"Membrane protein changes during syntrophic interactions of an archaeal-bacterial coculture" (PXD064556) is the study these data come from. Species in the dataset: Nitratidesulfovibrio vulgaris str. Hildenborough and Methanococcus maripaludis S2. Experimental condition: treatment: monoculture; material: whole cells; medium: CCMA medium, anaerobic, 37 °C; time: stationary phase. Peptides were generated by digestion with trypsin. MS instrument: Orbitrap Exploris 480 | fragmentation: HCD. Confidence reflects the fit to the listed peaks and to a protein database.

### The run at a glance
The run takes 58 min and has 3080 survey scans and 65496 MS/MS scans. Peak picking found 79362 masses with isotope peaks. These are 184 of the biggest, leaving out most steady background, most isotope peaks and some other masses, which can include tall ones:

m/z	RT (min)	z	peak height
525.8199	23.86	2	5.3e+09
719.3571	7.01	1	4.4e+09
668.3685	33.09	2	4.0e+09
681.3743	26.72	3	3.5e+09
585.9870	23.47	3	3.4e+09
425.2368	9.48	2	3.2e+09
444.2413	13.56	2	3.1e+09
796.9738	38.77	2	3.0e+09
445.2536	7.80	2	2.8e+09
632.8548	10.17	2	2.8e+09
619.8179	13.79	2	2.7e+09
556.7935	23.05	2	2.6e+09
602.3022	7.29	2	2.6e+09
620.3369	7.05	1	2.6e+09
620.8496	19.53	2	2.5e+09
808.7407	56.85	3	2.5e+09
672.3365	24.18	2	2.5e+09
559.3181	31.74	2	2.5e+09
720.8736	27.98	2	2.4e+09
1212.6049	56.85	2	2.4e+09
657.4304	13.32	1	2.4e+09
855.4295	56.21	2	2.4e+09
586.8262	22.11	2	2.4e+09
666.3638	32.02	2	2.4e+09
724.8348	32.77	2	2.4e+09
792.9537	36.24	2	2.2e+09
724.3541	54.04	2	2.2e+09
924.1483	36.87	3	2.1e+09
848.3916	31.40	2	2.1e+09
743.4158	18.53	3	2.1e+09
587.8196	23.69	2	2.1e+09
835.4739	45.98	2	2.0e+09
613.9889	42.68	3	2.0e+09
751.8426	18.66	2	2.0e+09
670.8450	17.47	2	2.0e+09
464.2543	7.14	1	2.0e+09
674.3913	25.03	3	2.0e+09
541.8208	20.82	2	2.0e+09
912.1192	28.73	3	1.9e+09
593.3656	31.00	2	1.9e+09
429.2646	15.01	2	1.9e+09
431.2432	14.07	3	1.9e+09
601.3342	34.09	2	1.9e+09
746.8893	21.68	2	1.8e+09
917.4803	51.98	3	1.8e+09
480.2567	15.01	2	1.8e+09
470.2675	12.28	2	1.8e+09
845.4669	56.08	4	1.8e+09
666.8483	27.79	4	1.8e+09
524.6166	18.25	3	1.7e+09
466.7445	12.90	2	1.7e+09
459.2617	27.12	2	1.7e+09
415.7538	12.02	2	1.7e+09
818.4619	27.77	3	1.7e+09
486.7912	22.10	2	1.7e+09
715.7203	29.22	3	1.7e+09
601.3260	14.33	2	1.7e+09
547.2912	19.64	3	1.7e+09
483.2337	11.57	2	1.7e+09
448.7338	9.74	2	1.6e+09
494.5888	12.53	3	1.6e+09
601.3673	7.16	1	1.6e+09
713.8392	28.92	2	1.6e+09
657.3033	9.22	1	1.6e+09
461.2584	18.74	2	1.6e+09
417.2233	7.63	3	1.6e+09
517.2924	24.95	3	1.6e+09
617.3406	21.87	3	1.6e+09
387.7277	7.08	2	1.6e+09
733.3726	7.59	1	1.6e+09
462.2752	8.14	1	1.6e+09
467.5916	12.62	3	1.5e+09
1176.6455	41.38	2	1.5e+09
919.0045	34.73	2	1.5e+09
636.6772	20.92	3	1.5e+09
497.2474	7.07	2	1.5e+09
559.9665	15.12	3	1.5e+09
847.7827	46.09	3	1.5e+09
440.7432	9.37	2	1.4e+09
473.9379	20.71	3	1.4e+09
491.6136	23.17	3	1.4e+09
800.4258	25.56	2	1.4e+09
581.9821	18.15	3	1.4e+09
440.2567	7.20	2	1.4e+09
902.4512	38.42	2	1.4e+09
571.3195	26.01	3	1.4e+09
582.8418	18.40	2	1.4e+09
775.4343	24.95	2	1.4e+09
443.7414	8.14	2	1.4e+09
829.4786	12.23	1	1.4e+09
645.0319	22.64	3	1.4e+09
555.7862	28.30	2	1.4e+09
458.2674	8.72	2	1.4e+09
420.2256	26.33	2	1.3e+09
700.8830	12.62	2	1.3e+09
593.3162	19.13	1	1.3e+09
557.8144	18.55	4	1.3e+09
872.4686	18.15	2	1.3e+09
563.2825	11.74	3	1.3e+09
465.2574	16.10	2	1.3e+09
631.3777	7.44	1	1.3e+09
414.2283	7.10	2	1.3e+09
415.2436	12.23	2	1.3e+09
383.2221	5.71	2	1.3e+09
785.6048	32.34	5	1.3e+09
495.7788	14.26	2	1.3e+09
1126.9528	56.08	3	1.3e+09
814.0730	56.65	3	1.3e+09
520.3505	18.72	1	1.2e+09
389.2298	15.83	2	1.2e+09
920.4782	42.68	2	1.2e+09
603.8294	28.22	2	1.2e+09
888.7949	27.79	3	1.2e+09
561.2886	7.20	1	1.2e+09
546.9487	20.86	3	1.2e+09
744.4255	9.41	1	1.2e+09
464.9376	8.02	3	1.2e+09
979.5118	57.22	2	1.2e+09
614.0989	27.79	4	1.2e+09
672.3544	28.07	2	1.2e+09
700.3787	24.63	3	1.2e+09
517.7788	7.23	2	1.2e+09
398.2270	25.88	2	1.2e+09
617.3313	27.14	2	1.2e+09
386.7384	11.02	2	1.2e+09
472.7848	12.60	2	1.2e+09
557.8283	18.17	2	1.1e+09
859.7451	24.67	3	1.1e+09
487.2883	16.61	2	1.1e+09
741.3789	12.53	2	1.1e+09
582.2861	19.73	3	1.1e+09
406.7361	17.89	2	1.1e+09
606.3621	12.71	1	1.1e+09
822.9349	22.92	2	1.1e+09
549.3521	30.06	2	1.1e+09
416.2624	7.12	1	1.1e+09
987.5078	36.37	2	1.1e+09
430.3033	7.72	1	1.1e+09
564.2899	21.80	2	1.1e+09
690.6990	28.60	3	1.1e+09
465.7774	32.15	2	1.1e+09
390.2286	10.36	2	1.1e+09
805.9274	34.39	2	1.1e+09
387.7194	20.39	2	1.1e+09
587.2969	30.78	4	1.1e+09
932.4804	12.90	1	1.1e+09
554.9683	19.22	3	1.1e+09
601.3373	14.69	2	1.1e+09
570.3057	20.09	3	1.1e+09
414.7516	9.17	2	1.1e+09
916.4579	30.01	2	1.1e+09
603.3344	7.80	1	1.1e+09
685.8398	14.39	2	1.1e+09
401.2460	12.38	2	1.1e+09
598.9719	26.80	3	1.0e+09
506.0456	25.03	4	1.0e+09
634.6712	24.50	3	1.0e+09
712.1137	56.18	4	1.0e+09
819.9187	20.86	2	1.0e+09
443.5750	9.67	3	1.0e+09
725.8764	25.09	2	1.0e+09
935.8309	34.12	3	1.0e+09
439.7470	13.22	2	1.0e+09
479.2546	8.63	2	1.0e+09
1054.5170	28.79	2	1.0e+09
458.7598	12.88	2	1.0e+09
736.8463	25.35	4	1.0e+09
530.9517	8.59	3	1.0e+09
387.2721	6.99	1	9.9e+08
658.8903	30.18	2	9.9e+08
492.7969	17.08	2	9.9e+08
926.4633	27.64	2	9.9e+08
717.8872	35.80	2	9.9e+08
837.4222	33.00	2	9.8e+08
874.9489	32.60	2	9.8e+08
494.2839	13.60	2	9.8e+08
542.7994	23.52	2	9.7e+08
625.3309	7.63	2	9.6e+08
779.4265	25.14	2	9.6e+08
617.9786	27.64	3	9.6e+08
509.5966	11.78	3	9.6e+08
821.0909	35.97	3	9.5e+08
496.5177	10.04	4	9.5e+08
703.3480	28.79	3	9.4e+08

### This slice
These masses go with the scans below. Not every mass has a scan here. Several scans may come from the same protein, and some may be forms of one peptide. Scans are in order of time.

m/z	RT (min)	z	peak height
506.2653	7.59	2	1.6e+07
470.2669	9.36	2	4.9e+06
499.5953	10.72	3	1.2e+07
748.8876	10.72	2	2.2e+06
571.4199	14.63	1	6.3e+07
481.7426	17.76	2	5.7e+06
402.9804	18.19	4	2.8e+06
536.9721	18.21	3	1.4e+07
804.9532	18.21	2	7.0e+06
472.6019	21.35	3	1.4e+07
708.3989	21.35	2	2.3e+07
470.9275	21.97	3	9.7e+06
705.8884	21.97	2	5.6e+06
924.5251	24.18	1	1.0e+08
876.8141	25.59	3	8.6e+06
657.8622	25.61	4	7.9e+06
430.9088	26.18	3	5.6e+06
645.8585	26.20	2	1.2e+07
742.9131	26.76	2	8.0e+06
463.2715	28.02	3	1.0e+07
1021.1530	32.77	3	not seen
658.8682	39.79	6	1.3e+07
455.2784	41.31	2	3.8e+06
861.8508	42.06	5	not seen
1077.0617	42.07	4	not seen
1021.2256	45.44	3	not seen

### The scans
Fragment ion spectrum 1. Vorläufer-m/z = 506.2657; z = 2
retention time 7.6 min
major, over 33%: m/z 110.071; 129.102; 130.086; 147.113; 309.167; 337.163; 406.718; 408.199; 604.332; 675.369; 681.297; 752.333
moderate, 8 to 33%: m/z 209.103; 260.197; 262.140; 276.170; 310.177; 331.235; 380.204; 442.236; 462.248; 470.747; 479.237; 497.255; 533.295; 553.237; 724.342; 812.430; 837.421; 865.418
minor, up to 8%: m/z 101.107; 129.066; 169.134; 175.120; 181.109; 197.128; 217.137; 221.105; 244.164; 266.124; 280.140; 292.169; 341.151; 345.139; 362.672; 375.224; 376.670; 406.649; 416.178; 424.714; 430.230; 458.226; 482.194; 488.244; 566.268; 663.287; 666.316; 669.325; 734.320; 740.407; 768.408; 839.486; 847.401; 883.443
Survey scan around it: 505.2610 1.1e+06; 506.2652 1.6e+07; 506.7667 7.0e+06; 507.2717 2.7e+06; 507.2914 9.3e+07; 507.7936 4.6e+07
Interpreted peaks: [(147.11, "y1 +K"), (260.20, "y2 +L"), (331.24, "y3 +A"), (533.30, "y5 +SD"), (604.33, "y6 +A"), (675.37, "y7 +A"), (812.43, "y8 +H"), (406.72, "y8 2+"), (442.24, "y9 2+ +A"), (470.75, "y10 2+ +G"), (129.07, "b2 +AG"), (337.16, "b4 +AH"), (408.20, "b5 +A"), (479.24, "b6 +A"), (566.27, "b7 +S"), (681.30, "b8 +D"), (341.15, "b8 2+"), (752.33, "b9 +A"), (376.67, "b9 2+"), (865.42, "b10 +L"), (129.10, "y1-H2O"), (130.09, "y1-NH3"), (663.29, "b8-H2O"), (734.32, "b9-H2O"), (847.40, "b10-H2O"), (309.17, "a4"), (380.20, "a5"), (724.34, "a9"), (837.42, "a10"), (497.26, "parent-H2O 2+"), (181.11, "internal AH-CO"), (209.10, "internal AH"), (266.12, "internal GAH"), (280.14, "internal AHA"), (345.14, "internal AASD"), (101.11, "K immonium"), (110.07, "H immonium")]
Leading candidate: AGAHAASDALK
Confidence: secure, 99%
Other candidates: none
From: FIST N domain protein (MMP1305, Q6LXP4)

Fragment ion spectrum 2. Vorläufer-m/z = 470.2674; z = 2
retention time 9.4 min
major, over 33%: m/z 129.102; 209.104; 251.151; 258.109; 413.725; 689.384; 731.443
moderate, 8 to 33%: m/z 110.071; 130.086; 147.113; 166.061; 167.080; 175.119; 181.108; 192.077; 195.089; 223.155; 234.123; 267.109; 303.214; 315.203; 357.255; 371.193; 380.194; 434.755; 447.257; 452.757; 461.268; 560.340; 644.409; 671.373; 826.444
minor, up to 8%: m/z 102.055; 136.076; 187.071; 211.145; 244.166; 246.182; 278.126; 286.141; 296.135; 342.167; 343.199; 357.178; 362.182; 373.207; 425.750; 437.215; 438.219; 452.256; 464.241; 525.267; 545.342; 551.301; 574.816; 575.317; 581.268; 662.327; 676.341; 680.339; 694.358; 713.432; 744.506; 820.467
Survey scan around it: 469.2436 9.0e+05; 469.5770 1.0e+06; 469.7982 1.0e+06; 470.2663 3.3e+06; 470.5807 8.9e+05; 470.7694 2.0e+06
Interpreted peaks: [(147.11, "y1 +K"), (246.18, "y2 +V"), (447.26, "y5 +GGS"), (560.34, "y6 +L"), (689.38, "y7 +E"), (826.44, "y8 +H"), (413.73, "y8 2+"), (251.15, "b2 +IH"), (380.19, "b3 +E"), (694.36, "b7"), (129.10, "y1-H2O"), (130.09, "y1-NH3"), (315.20, "y3-H2O"), (373.21, "y4-NH3"), (671.37, "y7-H2O"), (362.18, "b3-H2O"), (676.34, "b7-H2O"), (223.16, "a2"), (267.11, "internal HE"), (357.18, "internal ELGG"), (437.22, "internal HELG"), (102.06, "E immonium"), (110.07, "H immonium")]
Leading candidate: IHELGGSVK
Confidence: secure, 99%
Other candidates: none
From: FIST N domain protein (MMP1305, Q6LXP4)

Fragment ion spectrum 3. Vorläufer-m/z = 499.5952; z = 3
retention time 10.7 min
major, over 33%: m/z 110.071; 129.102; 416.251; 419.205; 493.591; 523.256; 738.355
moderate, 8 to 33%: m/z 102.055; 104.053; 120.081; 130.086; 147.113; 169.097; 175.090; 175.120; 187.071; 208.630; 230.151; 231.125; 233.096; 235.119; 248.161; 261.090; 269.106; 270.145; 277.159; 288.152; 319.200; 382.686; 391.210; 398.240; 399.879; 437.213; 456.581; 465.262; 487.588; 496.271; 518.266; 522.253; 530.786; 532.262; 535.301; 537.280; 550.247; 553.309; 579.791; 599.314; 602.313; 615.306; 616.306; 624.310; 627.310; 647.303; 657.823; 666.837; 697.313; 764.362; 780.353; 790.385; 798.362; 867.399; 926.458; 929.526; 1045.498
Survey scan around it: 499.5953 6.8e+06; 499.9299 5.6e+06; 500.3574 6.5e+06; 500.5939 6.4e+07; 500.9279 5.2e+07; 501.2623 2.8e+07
Interpreted peaks: [(147.11, "y1 +K"), (248.16, "y2 +T"), (319.20, "y3 +A"), (416.25, "y4 +P"), (208.63, "y4 2+"), (553.31, "y5 +H"), (277.16, "y5 2+"), (929.53, "y8 +FTK"), (465.26, "y8 2+"), (530.79, "y9 2+ +M"), (599.31, "y10 2+ +H"), (399.88, "y10 3+"), (456.58, "y12 3+ +GI"), (187.07, "b2 +EG"), (437.21, "b4 +IH"), (129.10, "y1-H2O"), (130.09, "y1-NH3"), (230.15, "y2-H2O"), (398.24, "y4-H2O"), (535.30, "y5-H2O"), (419.21, "b4-H2O"), (550.25, "b5-H2O"), (697.31, "b6-H2O"), (798.36, "b7-H2O"), (926.46, "b8-H2O"), (532.26, "b9-H2O 2+"), (616.31, "b11-H2O 2+"), (666.84, "b12-H2O 2+"), (102.06, "a1"), (493.59, "parent-H2O 3+"), (169.10, "internal PA"), (235.12, "internal HP"), (269.11, "internal HM"), (270.15, "internal PAT"), (104.05, "M immonium"), (110.07, "H immonium"), (120.08, "F immonium")]
Leading candidate: EGIHMFTKHPATK
Confidence: secure, 99%
Other candidates: none
From: FIST N domain protein (MMP1305, Q6LXP4)
Probably co-isolated: MENSSFQR/2 at m/z 499.72, with y1 175.12, b2 261.09, y4 537.28, y5 624.31, y6 738.36, y7 867.40

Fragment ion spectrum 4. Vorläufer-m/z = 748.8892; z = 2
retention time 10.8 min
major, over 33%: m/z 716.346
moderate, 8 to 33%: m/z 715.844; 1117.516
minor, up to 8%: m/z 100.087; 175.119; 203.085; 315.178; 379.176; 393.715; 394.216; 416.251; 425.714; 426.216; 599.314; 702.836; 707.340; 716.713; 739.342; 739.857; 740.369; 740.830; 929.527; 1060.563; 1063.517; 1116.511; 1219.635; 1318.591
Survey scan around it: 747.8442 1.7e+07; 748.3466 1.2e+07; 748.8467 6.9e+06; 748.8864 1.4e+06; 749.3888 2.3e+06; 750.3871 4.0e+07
Same neutral mass as scan 3, at another charge and at about the same time. Recurring here: that scan's y4, y8 and y10 2+.
Interpreted peaks: [(416.25, "y4"), (929.53, "y8"), (1060.56, "y9 +M"), (599.31, "y10 2+ +H"), (1063.52, "b9-H2O"), (740.37, "parent-NH3 2+")]
Leading candidate: EGIHMFTKHPATK
Confidence: probable, 90%
Other candidates: none
From: FIST N domain protein (MMP1305, Q6LXP4)

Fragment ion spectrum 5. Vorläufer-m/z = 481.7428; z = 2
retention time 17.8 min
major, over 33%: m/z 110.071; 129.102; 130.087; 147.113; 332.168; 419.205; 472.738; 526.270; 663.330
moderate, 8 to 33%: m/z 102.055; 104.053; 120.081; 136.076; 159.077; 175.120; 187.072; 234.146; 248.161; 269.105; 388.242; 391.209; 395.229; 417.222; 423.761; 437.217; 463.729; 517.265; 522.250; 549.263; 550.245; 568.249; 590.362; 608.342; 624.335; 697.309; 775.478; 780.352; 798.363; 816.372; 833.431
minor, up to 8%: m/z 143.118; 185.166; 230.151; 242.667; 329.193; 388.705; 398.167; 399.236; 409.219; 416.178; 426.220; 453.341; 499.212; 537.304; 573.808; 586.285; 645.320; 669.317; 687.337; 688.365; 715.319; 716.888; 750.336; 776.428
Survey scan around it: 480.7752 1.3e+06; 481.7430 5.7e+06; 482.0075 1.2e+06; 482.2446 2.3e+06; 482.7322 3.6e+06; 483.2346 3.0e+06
Compared with scan 3, the neutral mass is about 534.29 Da lighter. Recurring here: that scan's b2, b4, y1 and y2. Moved by the same mass, divided by the ion's charge: scan 3's y8 to 395.23 (y3 here), y10 2+ to 332.17 (y5 2+ here).
Interpreted peaks: [(147.11, "y1 +K"), (248.16, "y2 +T"), (395.23, "y3 +F"), (526.27, "y4 +M"), (663.33, "y5 +H"), (332.17, "y5 2+"), (388.71, "y6 2+ +I"), (833.43, "y7 +G"), (417.22, "y7 2+"), (187.07, "b2 +EG"), (437.22, "b4 +IH"), (568.25, "b5 +M"), (715.32, "b6 +F"), (816.37, "b7 +T"), (129.10, "y1-H2O"), (130.09, "y1-NH3"), (230.15, "y2-H2O"), (645.32, "y5-H2O"), (419.21, "b4-H2O"), (550.25, "b5-H2O"), (697.31, "b6-H2O"), (798.36, "b7-H2O"), (102.06, "a1"), (159.08, "a2"), (409.22, "a4"), (472.74, "parent-H2O 2+"), (269.11, "internal HM"), (416.18, "internal HMF"), (104.05, "M immonium"), (110.07, "H immonium"), (120.08, "F immonium")]
Leading candidate: EGIHMFTK
Confidence: secure, 99%
Other candidates: none
From: FIST N domain protein (MMP1305, Q6LXP4)

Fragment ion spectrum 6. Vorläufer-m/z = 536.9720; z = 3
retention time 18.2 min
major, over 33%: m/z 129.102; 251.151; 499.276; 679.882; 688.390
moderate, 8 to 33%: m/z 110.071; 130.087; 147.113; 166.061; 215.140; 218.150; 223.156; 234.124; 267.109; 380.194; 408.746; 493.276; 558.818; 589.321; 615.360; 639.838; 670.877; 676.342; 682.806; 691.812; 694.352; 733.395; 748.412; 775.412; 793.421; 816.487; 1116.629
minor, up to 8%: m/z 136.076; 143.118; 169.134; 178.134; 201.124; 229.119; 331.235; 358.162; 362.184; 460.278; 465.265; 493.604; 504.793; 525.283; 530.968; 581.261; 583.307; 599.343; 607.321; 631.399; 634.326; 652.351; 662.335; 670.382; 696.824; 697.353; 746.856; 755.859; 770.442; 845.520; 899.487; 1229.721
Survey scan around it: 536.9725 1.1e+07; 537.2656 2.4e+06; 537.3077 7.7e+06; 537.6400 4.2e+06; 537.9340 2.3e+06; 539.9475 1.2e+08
Compared with scan 2, the neutral mass is about 669.37 Da heavier. Shared peaks include scan 2's b2, b3, b7 and y1. Moved by the same mass, divided by the ion's charge: that scan's y5 to 1116.63 (y11 here), y6 to 1229.72 (y12 here), y8 2+ to 748.41 (y14 2+ here).
Interpreted peaks: [(147.11, "y1 +K"), (218.15, "y2 +A"), (331.24, "y3 +L"), (460.28, "y4 +E"), (589.32, "y5 +E"), (688.39, "y6 +V"), (816.49, "y7 +K"), (408.75, "y7 2+"), (1116.63, "y11"), (558.82, "y11 2+"), (1229.72, "y12 +L"), (615.36, "y12 2+"), (679.88, "y13 2+ +E"), (748.41, "y14 2+ +H"), (499.28, "y14 3+"), (251.15, "b2 +IH"), (380.19, "b3 +E"), (493.28, "b4 +L"), (607.32, "b6 +GG"), (694.35, "b7 +S"), (793.42, "b8 +V"), (639.84, "b12 2+"), (129.10, "y1-H2O"), (130.09, "y1-NH3"), (201.12, "y2-NH3"), (670.38, "y6-H2O"), (670.88, "y13-H2O 2+"), (362.18, "b3-H2O"), (676.34, "b7-H2O"), (775.41, "b8-H2O"), (223.16, "a2"), (530.97, "parent-H2O 3+"), (229.12, "internal VE"), (267.11, "internal HE"), (358.16, "internal VEE"), (110.07, "H immonium")]
Leading candidate: IHELGGSVKVEELAK
Confidence: secure, 99%
Other candidates: none
From: FIST N domain protein (MMP1305, Q6LXP4)

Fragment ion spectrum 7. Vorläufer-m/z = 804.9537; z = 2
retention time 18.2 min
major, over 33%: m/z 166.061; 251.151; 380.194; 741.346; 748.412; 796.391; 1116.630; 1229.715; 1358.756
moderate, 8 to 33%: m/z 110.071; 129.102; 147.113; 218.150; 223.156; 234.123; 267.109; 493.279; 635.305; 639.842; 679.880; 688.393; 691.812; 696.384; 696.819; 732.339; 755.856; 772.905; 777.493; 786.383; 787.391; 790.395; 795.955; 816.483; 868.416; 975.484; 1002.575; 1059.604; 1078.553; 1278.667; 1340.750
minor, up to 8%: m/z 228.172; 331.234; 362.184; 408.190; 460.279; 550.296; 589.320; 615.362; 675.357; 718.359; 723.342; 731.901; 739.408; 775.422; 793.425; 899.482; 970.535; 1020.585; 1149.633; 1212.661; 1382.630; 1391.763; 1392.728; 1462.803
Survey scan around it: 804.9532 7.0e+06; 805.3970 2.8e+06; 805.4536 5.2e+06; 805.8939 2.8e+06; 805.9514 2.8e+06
The same neutral mass as scan 6, at another charge and at about the same time. The peaks in common include scan 6's y5, y6, y7, y11, y12, y12 2+, y13 2+ and y14 2+.
Interpreted peaks: [(147.11, "y1 +K"), (218.15, "y2 +A"), (331.23, "y3 +L"), (460.28, "y4 +E"), (589.32, "y5 +E"), (688.39, "y6 +V"), (816.48, "y7 +K"), (1002.58, "y9 +SV"), (1059.60, "y10 +G"), (1116.63, "y11 +G"), (1229.72, "y12 +L"), (615.36, "y12 2+"), (1358.76, "y13 +E"), (679.88, "y13 2+"), (748.41, "y14 2+ +H"), (251.15, "b2 +IH"), (380.19, "b3 +E"), (493.28, "b4 +L"), (550.30, "b5 +G"), (793.43, "b8 +GSV"), (1020.59, "b10 +KV"), (1149.63, "b11 +E"), (1278.67, "b12 +E"), (639.84, "b12 2+"), (1391.76, "b13 +L"), (696.38, "b13 2+"), (1462.80, "b14 +A"), (731.90, "b14 2+"), (129.10, "y1-H2O"), (1340.75, "y13-H2O"), (739.41, "y14-H2O 2+"), (362.18, "b3-H2O"), (775.42, "b8-H2O"), (223.16, "a2"), (795.96, "parent-H2O 2+"), (228.17, "internal VK"), (267.11, "internal HE"), (110.07, "H immonium")]
Leading candidate: IHELGGSVKVEELAK
Confidence: secure, 99%
Other candidates: none
From: FIST N domain protein (MMP1305, Q6LXP4)

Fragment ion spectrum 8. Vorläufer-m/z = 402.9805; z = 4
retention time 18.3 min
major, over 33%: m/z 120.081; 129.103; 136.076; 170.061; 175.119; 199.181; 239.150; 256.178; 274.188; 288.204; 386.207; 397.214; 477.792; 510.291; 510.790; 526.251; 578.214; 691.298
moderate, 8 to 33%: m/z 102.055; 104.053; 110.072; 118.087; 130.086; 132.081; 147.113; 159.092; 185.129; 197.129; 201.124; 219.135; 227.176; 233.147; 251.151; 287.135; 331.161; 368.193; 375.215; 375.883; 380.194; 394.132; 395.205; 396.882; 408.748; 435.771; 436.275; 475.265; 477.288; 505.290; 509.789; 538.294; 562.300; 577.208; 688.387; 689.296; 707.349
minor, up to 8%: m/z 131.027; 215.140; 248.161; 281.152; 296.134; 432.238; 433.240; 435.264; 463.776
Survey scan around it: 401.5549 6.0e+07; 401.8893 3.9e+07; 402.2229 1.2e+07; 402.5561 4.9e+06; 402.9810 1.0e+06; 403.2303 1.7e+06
Same neutral mass as scan 7, in a different charge state and at about the same time. The peaks in common include scan 7's b2, b3, y1 and y6.
Interpreted peaks: [(147.11, "y1 +K"), (688.39, "y6"), (408.75, "y7 2+ +K"), (251.15, "b2 +IH"), (380.19, "b3 +E"), (397.21, "b8 2+"), (129.10, "y1-H2O"), (130.09, "y1-NH3"), (201.12, "y2-NH3"), (475.27, "b4-H2O"), (102.06, "E immonium"), (110.07, "H immonium")]
Leading candidate: IHELGGSVKVEELAK
Confidence: probable, 90%
Other candidates: none
From: FIST N domain protein (MMP1305, Q6LXP4)

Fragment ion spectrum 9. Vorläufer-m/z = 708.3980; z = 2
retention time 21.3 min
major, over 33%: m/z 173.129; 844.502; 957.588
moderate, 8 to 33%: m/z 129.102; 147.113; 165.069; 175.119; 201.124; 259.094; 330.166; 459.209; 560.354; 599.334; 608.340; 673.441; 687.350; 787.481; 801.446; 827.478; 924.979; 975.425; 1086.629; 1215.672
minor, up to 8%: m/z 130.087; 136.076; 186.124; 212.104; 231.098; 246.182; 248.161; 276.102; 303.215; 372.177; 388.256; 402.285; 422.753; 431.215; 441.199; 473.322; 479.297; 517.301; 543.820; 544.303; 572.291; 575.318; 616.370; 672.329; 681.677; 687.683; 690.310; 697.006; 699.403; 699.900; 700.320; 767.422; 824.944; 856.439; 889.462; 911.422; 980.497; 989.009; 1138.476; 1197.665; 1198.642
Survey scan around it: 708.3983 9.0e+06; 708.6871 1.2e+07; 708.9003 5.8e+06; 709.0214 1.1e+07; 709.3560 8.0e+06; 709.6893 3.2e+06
Interpreted peaks: [(175.12, "y1 +R"), (303.22, "y2 +K"), (402.29, "y3 +V"), (473.32, "y4 +A"), (560.35, "y5 +S"), (673.44, "y6 +I"), (787.48, "y7 +N"), (844.50, "y8 +G"), (422.75, "y8 2+"), (957.59, "y9 +I"), (479.30, "y9 2+"), (1086.63, "y10 +E"), (543.82, "y10 2+"), (1215.67, "y11 +E"), (608.34, "y11 2+"), (201.12, "b2 +SI"), (330.17, "b3 +E"), (459.21, "b4 +E"), (572.29, "b5 +I"), (856.44, "b8 +GNI"), (827.48, "y8-NH3"), (1197.67, "y11-H2O"), (1198.64, "y11-NH3"), (599.33, "y11-H2O 2+"), (441.20, "b4-H2O"), (173.13, "a2"), (431.22, "a4"), (544.30, "a5"), (231.10, "internal EE-CO"), (259.09, "internal EE"), (372.18, "internal IEE")]
Leading candidate: SIEEIGNISAVKR
Confidence: secure, 99%
Other candidates: none
From: FIST N domain protein (MMP1305, Q6LXP4)
Probably co-isolated: M(ox)QAEDRIDYGKNAVEAAVK/3 at m/z 708.69, with y1 147.11, y2 246.18, b2 276.10, y4 388.26, y5 517.30, y6 616.37, y8 801.45, b8 975.43

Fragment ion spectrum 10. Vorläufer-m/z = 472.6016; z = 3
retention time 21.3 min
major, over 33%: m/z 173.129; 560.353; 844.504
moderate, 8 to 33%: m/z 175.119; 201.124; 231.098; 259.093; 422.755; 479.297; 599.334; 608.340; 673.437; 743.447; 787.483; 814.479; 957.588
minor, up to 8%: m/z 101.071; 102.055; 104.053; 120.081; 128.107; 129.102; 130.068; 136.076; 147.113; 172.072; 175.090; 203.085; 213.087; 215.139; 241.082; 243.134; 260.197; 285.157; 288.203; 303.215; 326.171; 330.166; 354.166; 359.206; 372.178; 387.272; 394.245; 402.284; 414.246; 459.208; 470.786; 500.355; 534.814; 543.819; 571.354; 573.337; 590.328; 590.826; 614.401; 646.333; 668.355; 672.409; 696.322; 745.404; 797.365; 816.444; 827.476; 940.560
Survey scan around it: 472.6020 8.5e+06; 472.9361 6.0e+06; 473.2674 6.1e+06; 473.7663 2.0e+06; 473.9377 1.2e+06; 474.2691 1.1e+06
Same neutral mass as scan 9, in a different charge state and at about the same time. Recurring here: scan 9's y6, y7, y8, y8 2+, y9, y9 2+, y10 2+ and y11 2+.
Interpreted peaks: [(175.12, "y1 +R"), (303.22, "y2 +K"), (402.28, "y3 +V"), (560.35, "y5 +SA"), (673.44, "y6 +I"), (787.48, "y7 +N"), (394.25, "y7 2+"), (844.50, "y8 +G"), (422.76, "y8 2+"), (957.59, "y9 +I"), (479.30, "y9 2+"), (543.82, "y10 2+ +E"), (608.34, "y11 2+ +E"), (201.12, "b2 +SI"), (330.17, "b3 +E"), (459.21, "b4 +E"), (827.48, "y8-NH3"), (414.25, "y8-NH3 2+"), (940.56, "y9-NH3"), (470.79, "y9-NH3 2+"), (534.81, "y10-H2O 2+"), (599.33, "y11-H2O 2+"), (173.13, "a2"), (172.07, "internal GN"), (215.14, "internal IE-CO"), (231.10, "internal EE-CO"), (241.08, "internal EE-H2O"), (243.13, "internal IE"), (259.09, "internal EE"), (285.16, "internal IGN"), (354.17, "internal IEE-H2O"), (372.18, "internal IEE"), (102.06, "E immonium")]
Leading candidate: SIEEIGNISAVKR
Confidence: secure, 99%
Other candidates: none
From: FIST N domain protein (MMP1305, Q6LXP4)
Probably co-isolated: MAENLVIR/2 at m/z 473.27, with b2 203.09, y2 288.20, y3 387.27, y4 500.36, y5 614.40, y6 743.45, y7 814.48

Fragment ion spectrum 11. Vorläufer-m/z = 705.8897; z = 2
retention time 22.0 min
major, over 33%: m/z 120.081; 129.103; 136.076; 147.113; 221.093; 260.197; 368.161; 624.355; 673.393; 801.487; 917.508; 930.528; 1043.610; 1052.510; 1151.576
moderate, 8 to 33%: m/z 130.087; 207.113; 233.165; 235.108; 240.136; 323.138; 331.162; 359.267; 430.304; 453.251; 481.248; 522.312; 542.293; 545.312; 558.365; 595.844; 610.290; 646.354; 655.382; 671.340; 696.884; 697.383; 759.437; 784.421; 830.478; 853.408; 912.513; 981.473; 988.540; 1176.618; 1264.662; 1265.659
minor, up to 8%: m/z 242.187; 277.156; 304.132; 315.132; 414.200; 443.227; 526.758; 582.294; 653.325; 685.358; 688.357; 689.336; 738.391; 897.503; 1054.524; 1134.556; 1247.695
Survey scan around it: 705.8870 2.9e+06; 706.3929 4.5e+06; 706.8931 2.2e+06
Interpreted peaks: [(147.11, "y1 +K"), (260.20, "y2 +I"), (359.27, "y3 +V"), (430.30, "y4 +A"), (558.37, "y5 +Q"), (673.39, "y6 +D"), (801.49, "y7 +K"), (930.53, "y8 +E"), (1043.61, "y9 +I"), (522.31, "y9 2+"), (595.84, "y10 2+ +F"), (1247.70, "y11 +G"), (624.36, "y11 2+"), (221.09, "b2 +YG"), (368.16, "b3 +F"), (481.25, "b4 +I"), (610.29, "b5 +E"), (738.39, "b6 +K"), (853.41, "b7 +D"), (981.47, "b8 +Q"), (1052.51, "b9 +A"), (526.76, "b9 2+"), (1151.58, "b10 +V"), (1264.66, "b11 +I"), (129.10, "y1-H2O"), (130.09, "y1-NH3"), (242.19, "y2-H2O"), (655.38, "y6-H2O"), (912.51, "y8-H2O"), (1134.56, "b10-NH3"), (453.25, "a4"), (582.29, "a5"), (696.88, "parent-H2O 2+"), (315.13, "internal DQA"), (414.20, "internal DQAV"), (443.23, "internal KDQA"), (120.08, "F immonium"), (136.08, "Y immonium"), (1265.66, "b11 isotope")]
Leading candidate: YGFIEKDQAVIK
Confidence: secure, 99%
Other candidates: none
From: FIST N domain protein (MMP1305, Q6LXP4)

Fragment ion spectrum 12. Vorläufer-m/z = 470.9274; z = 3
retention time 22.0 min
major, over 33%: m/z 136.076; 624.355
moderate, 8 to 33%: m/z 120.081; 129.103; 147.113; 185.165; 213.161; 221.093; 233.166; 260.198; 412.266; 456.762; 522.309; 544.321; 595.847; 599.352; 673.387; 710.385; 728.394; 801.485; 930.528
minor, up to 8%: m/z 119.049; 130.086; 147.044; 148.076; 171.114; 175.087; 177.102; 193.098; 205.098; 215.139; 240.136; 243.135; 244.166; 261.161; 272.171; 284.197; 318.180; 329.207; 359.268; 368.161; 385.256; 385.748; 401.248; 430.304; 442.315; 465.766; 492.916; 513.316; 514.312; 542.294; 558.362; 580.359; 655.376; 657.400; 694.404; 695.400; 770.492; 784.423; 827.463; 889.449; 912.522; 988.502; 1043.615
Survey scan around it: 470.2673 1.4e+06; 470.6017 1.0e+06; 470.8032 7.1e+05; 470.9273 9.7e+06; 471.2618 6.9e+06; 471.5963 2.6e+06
Same neutral mass as scan 11, in a different charge state and at about the same time. Recurring here: scan 11's y5, y6, y7, y8, y9, y9 2+, y10 2+ and y11 2+.
Interpreted peaks: [(147.11, "y1 +K"), (260.20, "y2 +I"), (359.27, "y3 +V"), (430.30, "y4 +A"), (558.36, "y5 +Q"), (673.39, "y6 +D"), (801.49, "y7 +K"), (401.25, "y7 2+"), (930.53, "y8 +E"), (465.77, "y8 2+"), (1043.62, "y9 +I"), (522.31, "y9 2+"), (595.85, "y10 2+ +F"), (624.36, "y11 2+ +G"), (221.09, "b2 +YG"), (368.16, "b3 +F"), (129.10, "y1-H2O"), (130.09, "y1-NH3"), (655.38, "y6-H2O"), (912.52, "y8-H2O"), (456.76, "y8-H2O 2+"), (193.10, "a2"), (171.11, "internal AV"), (177.10, "internal GF-CO"), (185.17, "internal VI-CO"), (205.10, "internal GF"), (213.16, "internal VI"), (215.14, "internal IE-CO"), (233.17, "internal FI-CO"), (243.14, "internal IE"), (261.16, "internal FI"), (284.20, "internal AVI"), (318.18, "internal GFI"), (120.08, "F immonium"), (136.08, "Y immonium")]
Leading candidate: YGFIEKDQAVIK
Confidence: secure, 99%
Other candidates: none
From: FIST N domain protein (MMP1305, Q6LXP4)

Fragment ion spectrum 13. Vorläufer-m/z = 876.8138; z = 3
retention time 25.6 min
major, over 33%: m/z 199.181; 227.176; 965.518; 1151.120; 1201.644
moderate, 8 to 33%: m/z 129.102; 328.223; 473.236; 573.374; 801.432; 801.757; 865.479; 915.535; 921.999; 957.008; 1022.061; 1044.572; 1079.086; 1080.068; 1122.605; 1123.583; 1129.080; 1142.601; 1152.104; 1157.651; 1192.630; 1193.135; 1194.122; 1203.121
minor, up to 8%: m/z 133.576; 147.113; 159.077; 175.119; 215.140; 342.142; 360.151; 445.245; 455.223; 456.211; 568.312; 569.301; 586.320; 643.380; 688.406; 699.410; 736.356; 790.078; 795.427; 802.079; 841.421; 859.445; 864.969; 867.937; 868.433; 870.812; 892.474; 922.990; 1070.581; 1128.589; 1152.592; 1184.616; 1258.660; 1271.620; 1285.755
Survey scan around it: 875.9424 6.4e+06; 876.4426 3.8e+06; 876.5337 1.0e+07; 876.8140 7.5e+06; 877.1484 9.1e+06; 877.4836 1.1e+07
Interpreted peaks: [(147.11, "y1 +K"), (573.37, "y5"), (688.41, "y6 +D"), (915.54, "y8 +NI"), (1044.57, "y9 +E"), (1157.65, "y10 +I"), (1285.76, "y11 +K"), (643.38, "y11 2+"), (864.97, "y15 2+"), (922.00, "y16 2+ +N"), (965.52, "y17 2+ +S"), (1022.06, "y18 2+ +I"), (1079.09, "y19 2+ +N"), (1122.61, "y20 2+ +S"), (1151.12, "y21 2+ +G"), (1201.64, "y22 2+ +T"), (227.18, "b2 +LI"), (328.22, "b3 +T"), (586.32, "b6 +GSN"), (699.41, "b7 +I"), (129.10, "y1-H2O"), (957.01, "y17-NH3 2+"), (1070.58, "y19-NH3 2+"), (1142.60, "y21-NH3 2+"), (1192.63, "y22-H2O 2+"), (1193.14, "y22-NH3 2+"), (568.31, "b6-H2O"), (569.30, "b6-NH3"), (199.18, "a2"), (870.81, "parent-H2O 3+"), (159.08, "internal TG"), (215.14, "internal IT"), (360.15, "internal TGSN"), (865.48, "y15 2+ isotope")]
Leading candidate: LITGSNISNSNELKIENIDKNAIK
Confidence: secure, 99%
Other candidates: none
From: FIST N domain protein (MMP1305, Q6LXP4)

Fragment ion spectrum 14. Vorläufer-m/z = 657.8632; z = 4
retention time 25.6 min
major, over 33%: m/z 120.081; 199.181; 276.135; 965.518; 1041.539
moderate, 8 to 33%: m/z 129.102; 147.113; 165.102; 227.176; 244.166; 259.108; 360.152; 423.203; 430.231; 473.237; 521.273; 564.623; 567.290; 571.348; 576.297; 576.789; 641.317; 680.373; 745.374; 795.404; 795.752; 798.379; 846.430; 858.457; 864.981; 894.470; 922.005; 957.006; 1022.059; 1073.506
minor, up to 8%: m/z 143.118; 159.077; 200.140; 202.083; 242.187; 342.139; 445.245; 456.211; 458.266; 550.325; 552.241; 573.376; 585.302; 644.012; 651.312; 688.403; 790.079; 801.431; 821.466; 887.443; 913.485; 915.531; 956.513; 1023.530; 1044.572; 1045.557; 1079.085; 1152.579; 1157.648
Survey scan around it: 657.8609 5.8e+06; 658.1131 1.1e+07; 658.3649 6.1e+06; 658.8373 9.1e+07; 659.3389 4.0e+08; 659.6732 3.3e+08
Same neutral mass as scan 13, in a different charge state and at about the same time. The peaks in common include scan 13's y8, y9, y10, y15 2+, y16 2+, y17 2+, y18 2+ and y19 2+.
Interpreted peaks: [(147.11, "y1 +K"), (573.38, "y5"), (688.40, "y6 +D"), (915.53, "y8 +NI"), (458.27, "y8 2+"), (1044.57, "y9 +E"), (1157.65, "y10 +I"), (821.47, "y14 2+"), (864.98, "y15 2+ +S"), (922.01, "y16 2+ +N"), (965.52, "y17 2+ +S"), (644.01, "y17 3+"), (1022.06, "y18 2+ +I"), (1079.09, "y19 2+ +N"), (801.43, "y22 3+ +TGS"), (227.18, "b2 +LI"), (129.10, "y1-H2O"), (242.19, "y2-H2O"), (913.49, "y16-NH3 2+"), (956.51, "y17-H2O 2+"), (957.01, "y17-NH3 2+"), (199.18, "a2"), (360.15, "internal TGSN")]
Leading candidate: LITGSNISNSNELKIENIDKNAIK
Confidence: secure, 99%
Other candidates: none
From: FIST N domain protein (MMP1305, Q6LXP4)
Probably co-isolated: FQFVDIHGEPK/2 at m/z 658.84, with y2 244.17, b2 276.14, b3 423.20, y4 430.23, y5 567.29, y6 680.37, y7 795.40, b7 887.44, y8 894.47, y9 1041.54, b9 1073.51

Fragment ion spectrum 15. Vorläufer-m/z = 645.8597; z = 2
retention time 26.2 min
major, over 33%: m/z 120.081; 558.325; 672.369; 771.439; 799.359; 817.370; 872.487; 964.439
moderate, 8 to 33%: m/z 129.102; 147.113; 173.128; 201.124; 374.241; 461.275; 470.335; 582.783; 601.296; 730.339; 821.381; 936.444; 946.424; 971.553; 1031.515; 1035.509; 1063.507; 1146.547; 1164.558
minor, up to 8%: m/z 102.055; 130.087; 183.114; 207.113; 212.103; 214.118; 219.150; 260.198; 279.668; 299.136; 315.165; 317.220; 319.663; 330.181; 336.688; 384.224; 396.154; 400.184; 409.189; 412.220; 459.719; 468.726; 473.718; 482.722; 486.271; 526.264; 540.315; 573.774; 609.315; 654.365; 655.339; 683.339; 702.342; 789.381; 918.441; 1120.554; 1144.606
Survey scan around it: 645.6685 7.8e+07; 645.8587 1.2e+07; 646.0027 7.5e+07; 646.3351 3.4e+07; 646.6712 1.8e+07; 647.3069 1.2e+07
Interpreted peaks: [(147.11, "y1 +K"), (260.20, "y2 +L"), (470.34, "y4 +PL"), (821.38, "b7"), (918.44, "b8 +P"), (459.72, "b8 2+"), (1031.52, "b9 +L"), (1144.61, "b10 +L"), (129.10, "y1-H2O"), (130.09, "y1-NH3")]
Leading candidate: SAYDRIDPLLK
Confidence: probable, 90%
Other candidates: none
From: FIST N domain protein (MMP1305, Q6LXP4)
Probably co-isolated: TRIDDESFVTVNPSGGLK/3 at m/z 645.67, with y3 317.22, y4 374.24, y5 461.28, b4 486.27, y6 558.33, b5 601.30, y7 672.37, b6 730.34, y8 771.44, b7 817.37, y9 872.49, b8 964.44, y10 971.55, b9 1063.51, b10 1164.56

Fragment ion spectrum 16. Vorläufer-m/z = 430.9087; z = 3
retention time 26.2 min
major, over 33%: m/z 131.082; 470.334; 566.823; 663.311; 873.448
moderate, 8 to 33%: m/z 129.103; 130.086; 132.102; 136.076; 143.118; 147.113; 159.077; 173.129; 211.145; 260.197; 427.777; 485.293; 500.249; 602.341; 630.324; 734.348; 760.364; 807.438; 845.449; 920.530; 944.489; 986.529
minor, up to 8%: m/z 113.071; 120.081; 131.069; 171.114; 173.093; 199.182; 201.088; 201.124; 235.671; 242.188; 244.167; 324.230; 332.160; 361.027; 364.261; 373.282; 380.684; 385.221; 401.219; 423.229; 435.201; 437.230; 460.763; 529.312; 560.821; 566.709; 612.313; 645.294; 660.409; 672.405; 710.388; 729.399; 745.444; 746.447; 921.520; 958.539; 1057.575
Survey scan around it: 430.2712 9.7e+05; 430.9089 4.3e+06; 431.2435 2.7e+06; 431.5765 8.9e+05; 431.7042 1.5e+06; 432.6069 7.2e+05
The same neutral mass as scan 15, at another charge and at about the same time. The peaks in common include scan 15's y1, y2 and y4.
Interpreted peaks: [(147.11, "y1 +K"), (260.20, "y2 +L"), (373.28, "y3 +L"), (470.33, "y4 +P"), (235.67, "y4 2+"), (427.78, "y7 2+ +RID"), (485.29, "y8 2+ +D"), (566.82, "y9 2+ +Y"), (602.34, "y10 2+ +A"), (159.08, "b2 +SA"), (129.10, "y1-H2O"), (130.09, "y1-NH3"), (242.19, "y2-H2O"), (131.08, "a2"), (211.15, "internal PL"), (324.23, "internal PLL"), (385.22, "internal DRI"), (435.20, "internal YDR"), (500.25, "internal DRID"), (136.08, "Y immonium")]
Leading candidate: SAYDRIDPLLK
Confidence: secure, 99%
Other candidates: none
From: FIST N domain protein (MMP1305, Q6LXP4)

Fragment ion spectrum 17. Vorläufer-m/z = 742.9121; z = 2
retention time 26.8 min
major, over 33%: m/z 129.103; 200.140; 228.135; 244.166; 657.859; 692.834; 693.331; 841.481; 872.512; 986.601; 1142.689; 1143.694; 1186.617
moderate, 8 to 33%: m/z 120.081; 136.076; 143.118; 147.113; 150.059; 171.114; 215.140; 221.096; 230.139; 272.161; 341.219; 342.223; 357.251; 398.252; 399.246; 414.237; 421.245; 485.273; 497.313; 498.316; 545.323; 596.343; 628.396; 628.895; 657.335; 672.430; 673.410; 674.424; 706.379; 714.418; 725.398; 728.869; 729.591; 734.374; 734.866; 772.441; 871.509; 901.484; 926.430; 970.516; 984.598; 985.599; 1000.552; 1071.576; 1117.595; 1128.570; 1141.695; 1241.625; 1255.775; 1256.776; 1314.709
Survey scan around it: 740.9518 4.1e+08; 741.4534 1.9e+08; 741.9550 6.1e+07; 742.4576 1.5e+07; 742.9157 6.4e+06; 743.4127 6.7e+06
Interpreted peaks: [(147.11, "y1 +K"), (244.17, "y2 +P"), (357.25, "y3 +L"), (772.44, "y7"), (901.48, "y8 +E"), (1000.55, "y9 +V"), (1186.62, "y11 +DA"), (1314.71, "y12 +K"), (657.86, "y12 2+"), (171.11, "b2 +AV"), (414.24, "b4 +KD"), (485.27, "b5 +A"), (1128.57, "b11"), (129.10, "y1-H2O"), (143.12, "a2")]
Leading candidate: AVKDAVENLGMLPK
Confidence: secure, 99%
Other candidates: none
From: FIST N domain protein (MMP1305, Q6LXP4)

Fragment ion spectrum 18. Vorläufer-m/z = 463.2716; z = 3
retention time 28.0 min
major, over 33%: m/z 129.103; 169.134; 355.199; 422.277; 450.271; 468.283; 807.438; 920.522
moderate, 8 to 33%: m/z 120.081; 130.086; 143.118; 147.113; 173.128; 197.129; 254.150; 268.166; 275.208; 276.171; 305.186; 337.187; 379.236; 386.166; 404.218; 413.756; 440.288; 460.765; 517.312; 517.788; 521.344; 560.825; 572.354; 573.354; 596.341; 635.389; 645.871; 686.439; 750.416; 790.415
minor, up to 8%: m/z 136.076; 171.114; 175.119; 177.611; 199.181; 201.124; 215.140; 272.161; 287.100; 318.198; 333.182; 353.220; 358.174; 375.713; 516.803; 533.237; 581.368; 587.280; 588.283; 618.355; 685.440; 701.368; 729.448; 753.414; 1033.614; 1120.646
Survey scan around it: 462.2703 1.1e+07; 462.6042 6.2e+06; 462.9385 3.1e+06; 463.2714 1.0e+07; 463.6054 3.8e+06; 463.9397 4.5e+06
Interpreted peaks: -
Leading candidate: not identified

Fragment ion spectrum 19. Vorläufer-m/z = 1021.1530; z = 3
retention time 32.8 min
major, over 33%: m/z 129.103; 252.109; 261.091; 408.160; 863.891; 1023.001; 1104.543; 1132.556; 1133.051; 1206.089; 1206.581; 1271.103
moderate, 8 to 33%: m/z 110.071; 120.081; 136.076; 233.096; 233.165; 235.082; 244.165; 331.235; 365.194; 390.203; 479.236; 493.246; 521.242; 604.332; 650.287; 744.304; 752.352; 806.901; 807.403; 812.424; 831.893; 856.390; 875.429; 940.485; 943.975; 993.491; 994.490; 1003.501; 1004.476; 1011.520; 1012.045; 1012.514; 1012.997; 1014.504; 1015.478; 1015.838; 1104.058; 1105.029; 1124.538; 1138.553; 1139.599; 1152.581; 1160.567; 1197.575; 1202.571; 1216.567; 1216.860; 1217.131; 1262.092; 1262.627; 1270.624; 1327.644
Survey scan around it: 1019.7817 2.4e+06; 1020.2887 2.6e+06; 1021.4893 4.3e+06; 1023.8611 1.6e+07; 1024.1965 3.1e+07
Compared with scan 1, the neutral mass is about 2049.92 Da heavier. Recurring here: that scan's y3, y6 and y8.
Interpreted peaks: [(331.24, "y3 +ALK"), (604.33, "y6 +ASD"), (812.42, "y8 +HA"), (940.49, "y10 +GA"), (1011.52, "y11 +A"), (1139.60, "y12 +K"), (943.98, "y19 2+"), (994.49, "y20 2+ +T"), (1023.00, "y21 2+ +G"), (1104.54, "y22 2+ +Y"), (1133.05, "y23 2+ +G"), (1206.58, "y24 2+ +F"), (1271.10, "y25 2+ +E"), (1327.64, "y26 2+ +I"), (261.09, "b2 +ME"), (408.16, "b3 +F"), (521.24, "b4 +I"), (650.29, "b5 +E"), (129.10, "y1-H2O"), (1124.54, "y23-NH3 2+"), (1197.58, "y24-H2O 2+"), (1262.09, "y25-H2O 2+"), (233.10, "a2"), (493.25, "a4"), (1015.48, "parent-NH3 3+"), (390.20, "internal EFI"), (110.07, "H immonium"), (120.08, "F immonium"), (136.08, "Y immonium"), (1012.51, "y11 isotope")]
Leading candidate: MEFIEFGYGTSTDEN(deam)SLKAGAHAASDALK
Confidence: favoured, 75%
Other candidates: none
From: FIST N domain protein (MMP1305, Q6LXP4), if the peptide is right

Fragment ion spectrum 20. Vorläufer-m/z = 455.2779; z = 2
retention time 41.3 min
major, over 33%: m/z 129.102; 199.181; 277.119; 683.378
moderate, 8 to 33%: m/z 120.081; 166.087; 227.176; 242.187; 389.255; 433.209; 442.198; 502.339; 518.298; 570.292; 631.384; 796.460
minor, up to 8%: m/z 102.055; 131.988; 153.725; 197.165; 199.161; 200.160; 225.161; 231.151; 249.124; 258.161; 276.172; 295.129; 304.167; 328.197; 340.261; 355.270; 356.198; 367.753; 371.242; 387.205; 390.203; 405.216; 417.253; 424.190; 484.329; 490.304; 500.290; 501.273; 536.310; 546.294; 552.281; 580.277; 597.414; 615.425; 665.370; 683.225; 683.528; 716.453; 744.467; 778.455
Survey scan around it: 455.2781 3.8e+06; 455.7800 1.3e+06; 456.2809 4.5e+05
Interpreted peaks: [(166.09, "y1 +F"), (295.13, "y2 +E"), (442.20, "y3 +F"), (570.29, "y4 +K"), (683.38, "y5 +L"), (796.46, "y6 +L"), (227.18, "b2 +LL"), (340.26, "b3 +L"), (615.43, "b5 +KF"), (744.47, "b6 +E"), (277.12, "y2-H2O"), (424.19, "y3-H2O"), (552.28, "y4-H2O"), (665.37, "y5-H2O"), (778.46, "y6-H2O"), (597.41, "b5-H2O"), (199.18, "a2"), (242.19, "internal LK"), (276.17, "internal KF"), (355.27, "internal LLK"), (387.21, "internal KFE-H2O"), (389.26, "internal LKF"), (405.22, "internal KFE"), (502.34, "internal LLKF"), (518.30, "internal LKFE"), (102.06, "E immonium"), (120.08, "F immonium")]
Leading candidate: LLLKFEF
Confidence: secure, 99%
Other candidates: none
From: FIST N domain protein (MMP1305, Q6LXP4)

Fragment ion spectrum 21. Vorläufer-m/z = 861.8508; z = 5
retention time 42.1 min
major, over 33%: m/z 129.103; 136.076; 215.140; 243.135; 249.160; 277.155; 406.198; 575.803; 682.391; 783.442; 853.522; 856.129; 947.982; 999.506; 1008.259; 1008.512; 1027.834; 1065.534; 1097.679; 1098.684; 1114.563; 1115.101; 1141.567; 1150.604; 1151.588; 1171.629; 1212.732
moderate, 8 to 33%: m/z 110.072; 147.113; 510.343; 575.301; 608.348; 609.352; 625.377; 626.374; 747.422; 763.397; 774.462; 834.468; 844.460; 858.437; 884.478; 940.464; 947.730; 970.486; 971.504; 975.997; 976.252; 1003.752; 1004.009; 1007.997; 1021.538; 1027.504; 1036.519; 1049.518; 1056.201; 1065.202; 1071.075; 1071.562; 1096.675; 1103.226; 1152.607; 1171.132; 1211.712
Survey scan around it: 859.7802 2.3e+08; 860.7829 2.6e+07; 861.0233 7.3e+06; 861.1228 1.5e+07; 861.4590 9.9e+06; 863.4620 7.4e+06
Interpreted peaks: [(147.11, "y1 +K"), (510.34, "y4 +IHL"), (625.38, "y5 +D"), (682.39, "y6 +G"), (783.44, "y7 +T"), (884.48, "y8 +T"), (999.51, "y9 +D"), (277.16, "b2 +YI"), (406.20, "b3 +E"), (970.49, "b17 2+"), (1008.51, "b26 3+"), (1027.50, "b27 3+ +G"), (1065.20, "b28 3+ +I"), (129.10, "y1-H2O"), (608.35, "y5-NH3"), (249.16, "a2"), (858.44, "parent-NH3 5+"), (110.07, "H immonium"), (136.08, "Y immonium"), (1027.83, "b27 3+ isotope"), (1065.53, "b28 3+ isotope")]
Leading candidate: YIEISGYKGTVNELEKDPEFYLSHPLGILDTTGDIHLK
Confidence: probable, 90%
Other candidates: none
From: FIST N domain protein (MMP1305, Q6LXP4)

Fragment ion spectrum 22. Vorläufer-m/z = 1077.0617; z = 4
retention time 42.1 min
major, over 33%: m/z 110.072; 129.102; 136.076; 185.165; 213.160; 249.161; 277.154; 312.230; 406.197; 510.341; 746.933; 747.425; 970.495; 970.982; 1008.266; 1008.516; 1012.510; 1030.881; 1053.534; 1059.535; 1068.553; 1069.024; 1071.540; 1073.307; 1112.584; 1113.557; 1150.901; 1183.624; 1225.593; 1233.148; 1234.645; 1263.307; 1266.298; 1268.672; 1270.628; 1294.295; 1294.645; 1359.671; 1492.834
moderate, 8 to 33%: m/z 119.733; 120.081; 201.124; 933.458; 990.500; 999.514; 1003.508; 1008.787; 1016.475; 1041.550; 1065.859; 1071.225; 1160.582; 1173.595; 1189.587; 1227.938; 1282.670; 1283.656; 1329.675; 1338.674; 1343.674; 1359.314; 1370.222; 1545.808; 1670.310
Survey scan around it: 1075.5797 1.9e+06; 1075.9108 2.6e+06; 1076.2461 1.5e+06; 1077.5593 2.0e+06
The same neutral mass as scan 21, at another charge and at about the same time. The peaks in common include that scan's b2, b3, b17 2+, b26 3+, y4 and y9.
Interpreted peaks: [(510.34, "y4"), (999.51, "y9"), (1492.83, "y14"), (746.93, "y14 2+"), (1183.62, "y21 2+"), (1343.67, "y36 3+"), (277.15, "b2 +YI"), (406.20, "b3 +E"), (1112.58, "b10"), (970.50, "b17 2+"), (1338.67, "b23 2+"), (1008.52, "b26 3+ +HPL"), (129.10, "y1-H2O"), (1329.68, "b23-H2O 2+"), (249.16, "a2"), (110.07, "H immonium"), (120.08, "F immonium"), (136.08, "Y immonium")]
Leading candidate: YIEISGYKGTVNELEKDPEFYLSHPLGILDTTGDIHLK
Confidence: uncertain, 60%
Other candidates: none
From: FIST N domain protein (MMP1305, Q6LXP4), if the peptide is right

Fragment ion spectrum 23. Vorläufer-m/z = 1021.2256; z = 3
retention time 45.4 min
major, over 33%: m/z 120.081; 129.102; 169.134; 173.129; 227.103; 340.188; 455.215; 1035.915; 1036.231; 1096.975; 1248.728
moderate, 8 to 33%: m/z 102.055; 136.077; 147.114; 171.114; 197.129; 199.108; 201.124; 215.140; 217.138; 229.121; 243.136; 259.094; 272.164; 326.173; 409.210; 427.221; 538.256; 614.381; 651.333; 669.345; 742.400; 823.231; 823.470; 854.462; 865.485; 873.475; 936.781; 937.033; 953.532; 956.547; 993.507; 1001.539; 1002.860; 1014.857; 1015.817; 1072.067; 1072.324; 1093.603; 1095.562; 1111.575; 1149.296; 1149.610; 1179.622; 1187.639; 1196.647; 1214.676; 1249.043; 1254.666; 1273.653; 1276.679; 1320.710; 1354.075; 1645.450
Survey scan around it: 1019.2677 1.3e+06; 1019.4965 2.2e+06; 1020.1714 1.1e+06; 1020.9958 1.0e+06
Interpreted peaks: -
Leading candidate: no confident match

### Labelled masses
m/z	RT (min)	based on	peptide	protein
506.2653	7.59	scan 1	AGAHAASDALK	FIST N domain protein (Q6LXP4)
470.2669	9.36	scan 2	IHELGGSVK	FIST N domain protein (Q6LXP4)
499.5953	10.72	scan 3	EGIHMFTKHPATK	FIST N domain protein (Q6LXP4)
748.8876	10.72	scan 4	EGIHMFTKHPATK	FIST N domain protein (Q6LXP4)
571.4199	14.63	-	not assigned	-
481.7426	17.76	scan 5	EGIHMFTK	FIST N domain protein (Q6LXP4)
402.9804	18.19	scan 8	IHELGGSVKVEELAK	FIST N domain protein (Q6LXP4)
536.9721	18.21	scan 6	IHELGGSVKVEELAK	FIST N domain protein (Q6LXP4)
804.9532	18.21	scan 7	IHELGGSVKVEELAK	FIST N domain protein (Q6LXP4)
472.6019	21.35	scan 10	SIEEIGNISAVKR	FIST N domain protein (Q6LXP4)
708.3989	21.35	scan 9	SIEEIGNISAVKR	FIST N domain protein (Q6LXP4)
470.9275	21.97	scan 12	YGFIEKDQAVIK	FIST N domain protein (Q6LXP4)
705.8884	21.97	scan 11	YGFIEKDQAVIK	FIST N domain protein (Q6LXP4)
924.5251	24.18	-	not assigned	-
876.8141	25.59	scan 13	LITGSNISNSNELKIENIDKNAIK	FIST N domain protein (Q6LXP4)
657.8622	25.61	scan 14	LITGSNISNSNELKIENIDKNAIK	FIST N domain protein (Q6LXP4)
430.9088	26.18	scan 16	SAYDRIDPLLK	FIST N domain protein (Q6LXP4)
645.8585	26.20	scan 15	SAYDRIDPLLK	FIST N domain protein (Q6LXP4)
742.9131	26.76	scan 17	AVKDAVENLGMLPK	FIST N domain protein (Q6LXP4)
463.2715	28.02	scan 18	not assigned	-
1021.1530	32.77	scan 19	MEFIEFGYGTSTDEN(deam)SLKAGAHAASDALK (uncertain)	FIST N domain protein (Q6LXP4), if the peptide is right
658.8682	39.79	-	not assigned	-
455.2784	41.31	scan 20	LLLKFEF	FIST N domain protein (Q6LXP4)
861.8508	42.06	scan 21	YIEISGYKGTVNELEKDPEFYLSHPLGILDTTGDIHLK	FIST N domain protein (Q6LXP4)
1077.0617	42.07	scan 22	YIEISGYKGTVNELEKDPEFYLSHPLGILDTTGDIHLK (uncertain)	FIST N domain protein (Q6LXP4), if the peptide is right
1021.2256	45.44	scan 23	not assigned	-

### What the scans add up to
- Scans 1, 2, 3, 4, 5, 6, 7, 8, 9, 10, 11, 12, 13, 14, 15, 16, 17, 20 and 21: 12 peptides of FIST N domain protein (MMP1305, Q6LXP4). These scans cover residues 19-29, 118-131, 224-274, 284-307, 392-404, 410-424, 432-454 and 461-467 of its 467 residues. Scans 19 and 22 may belong here too.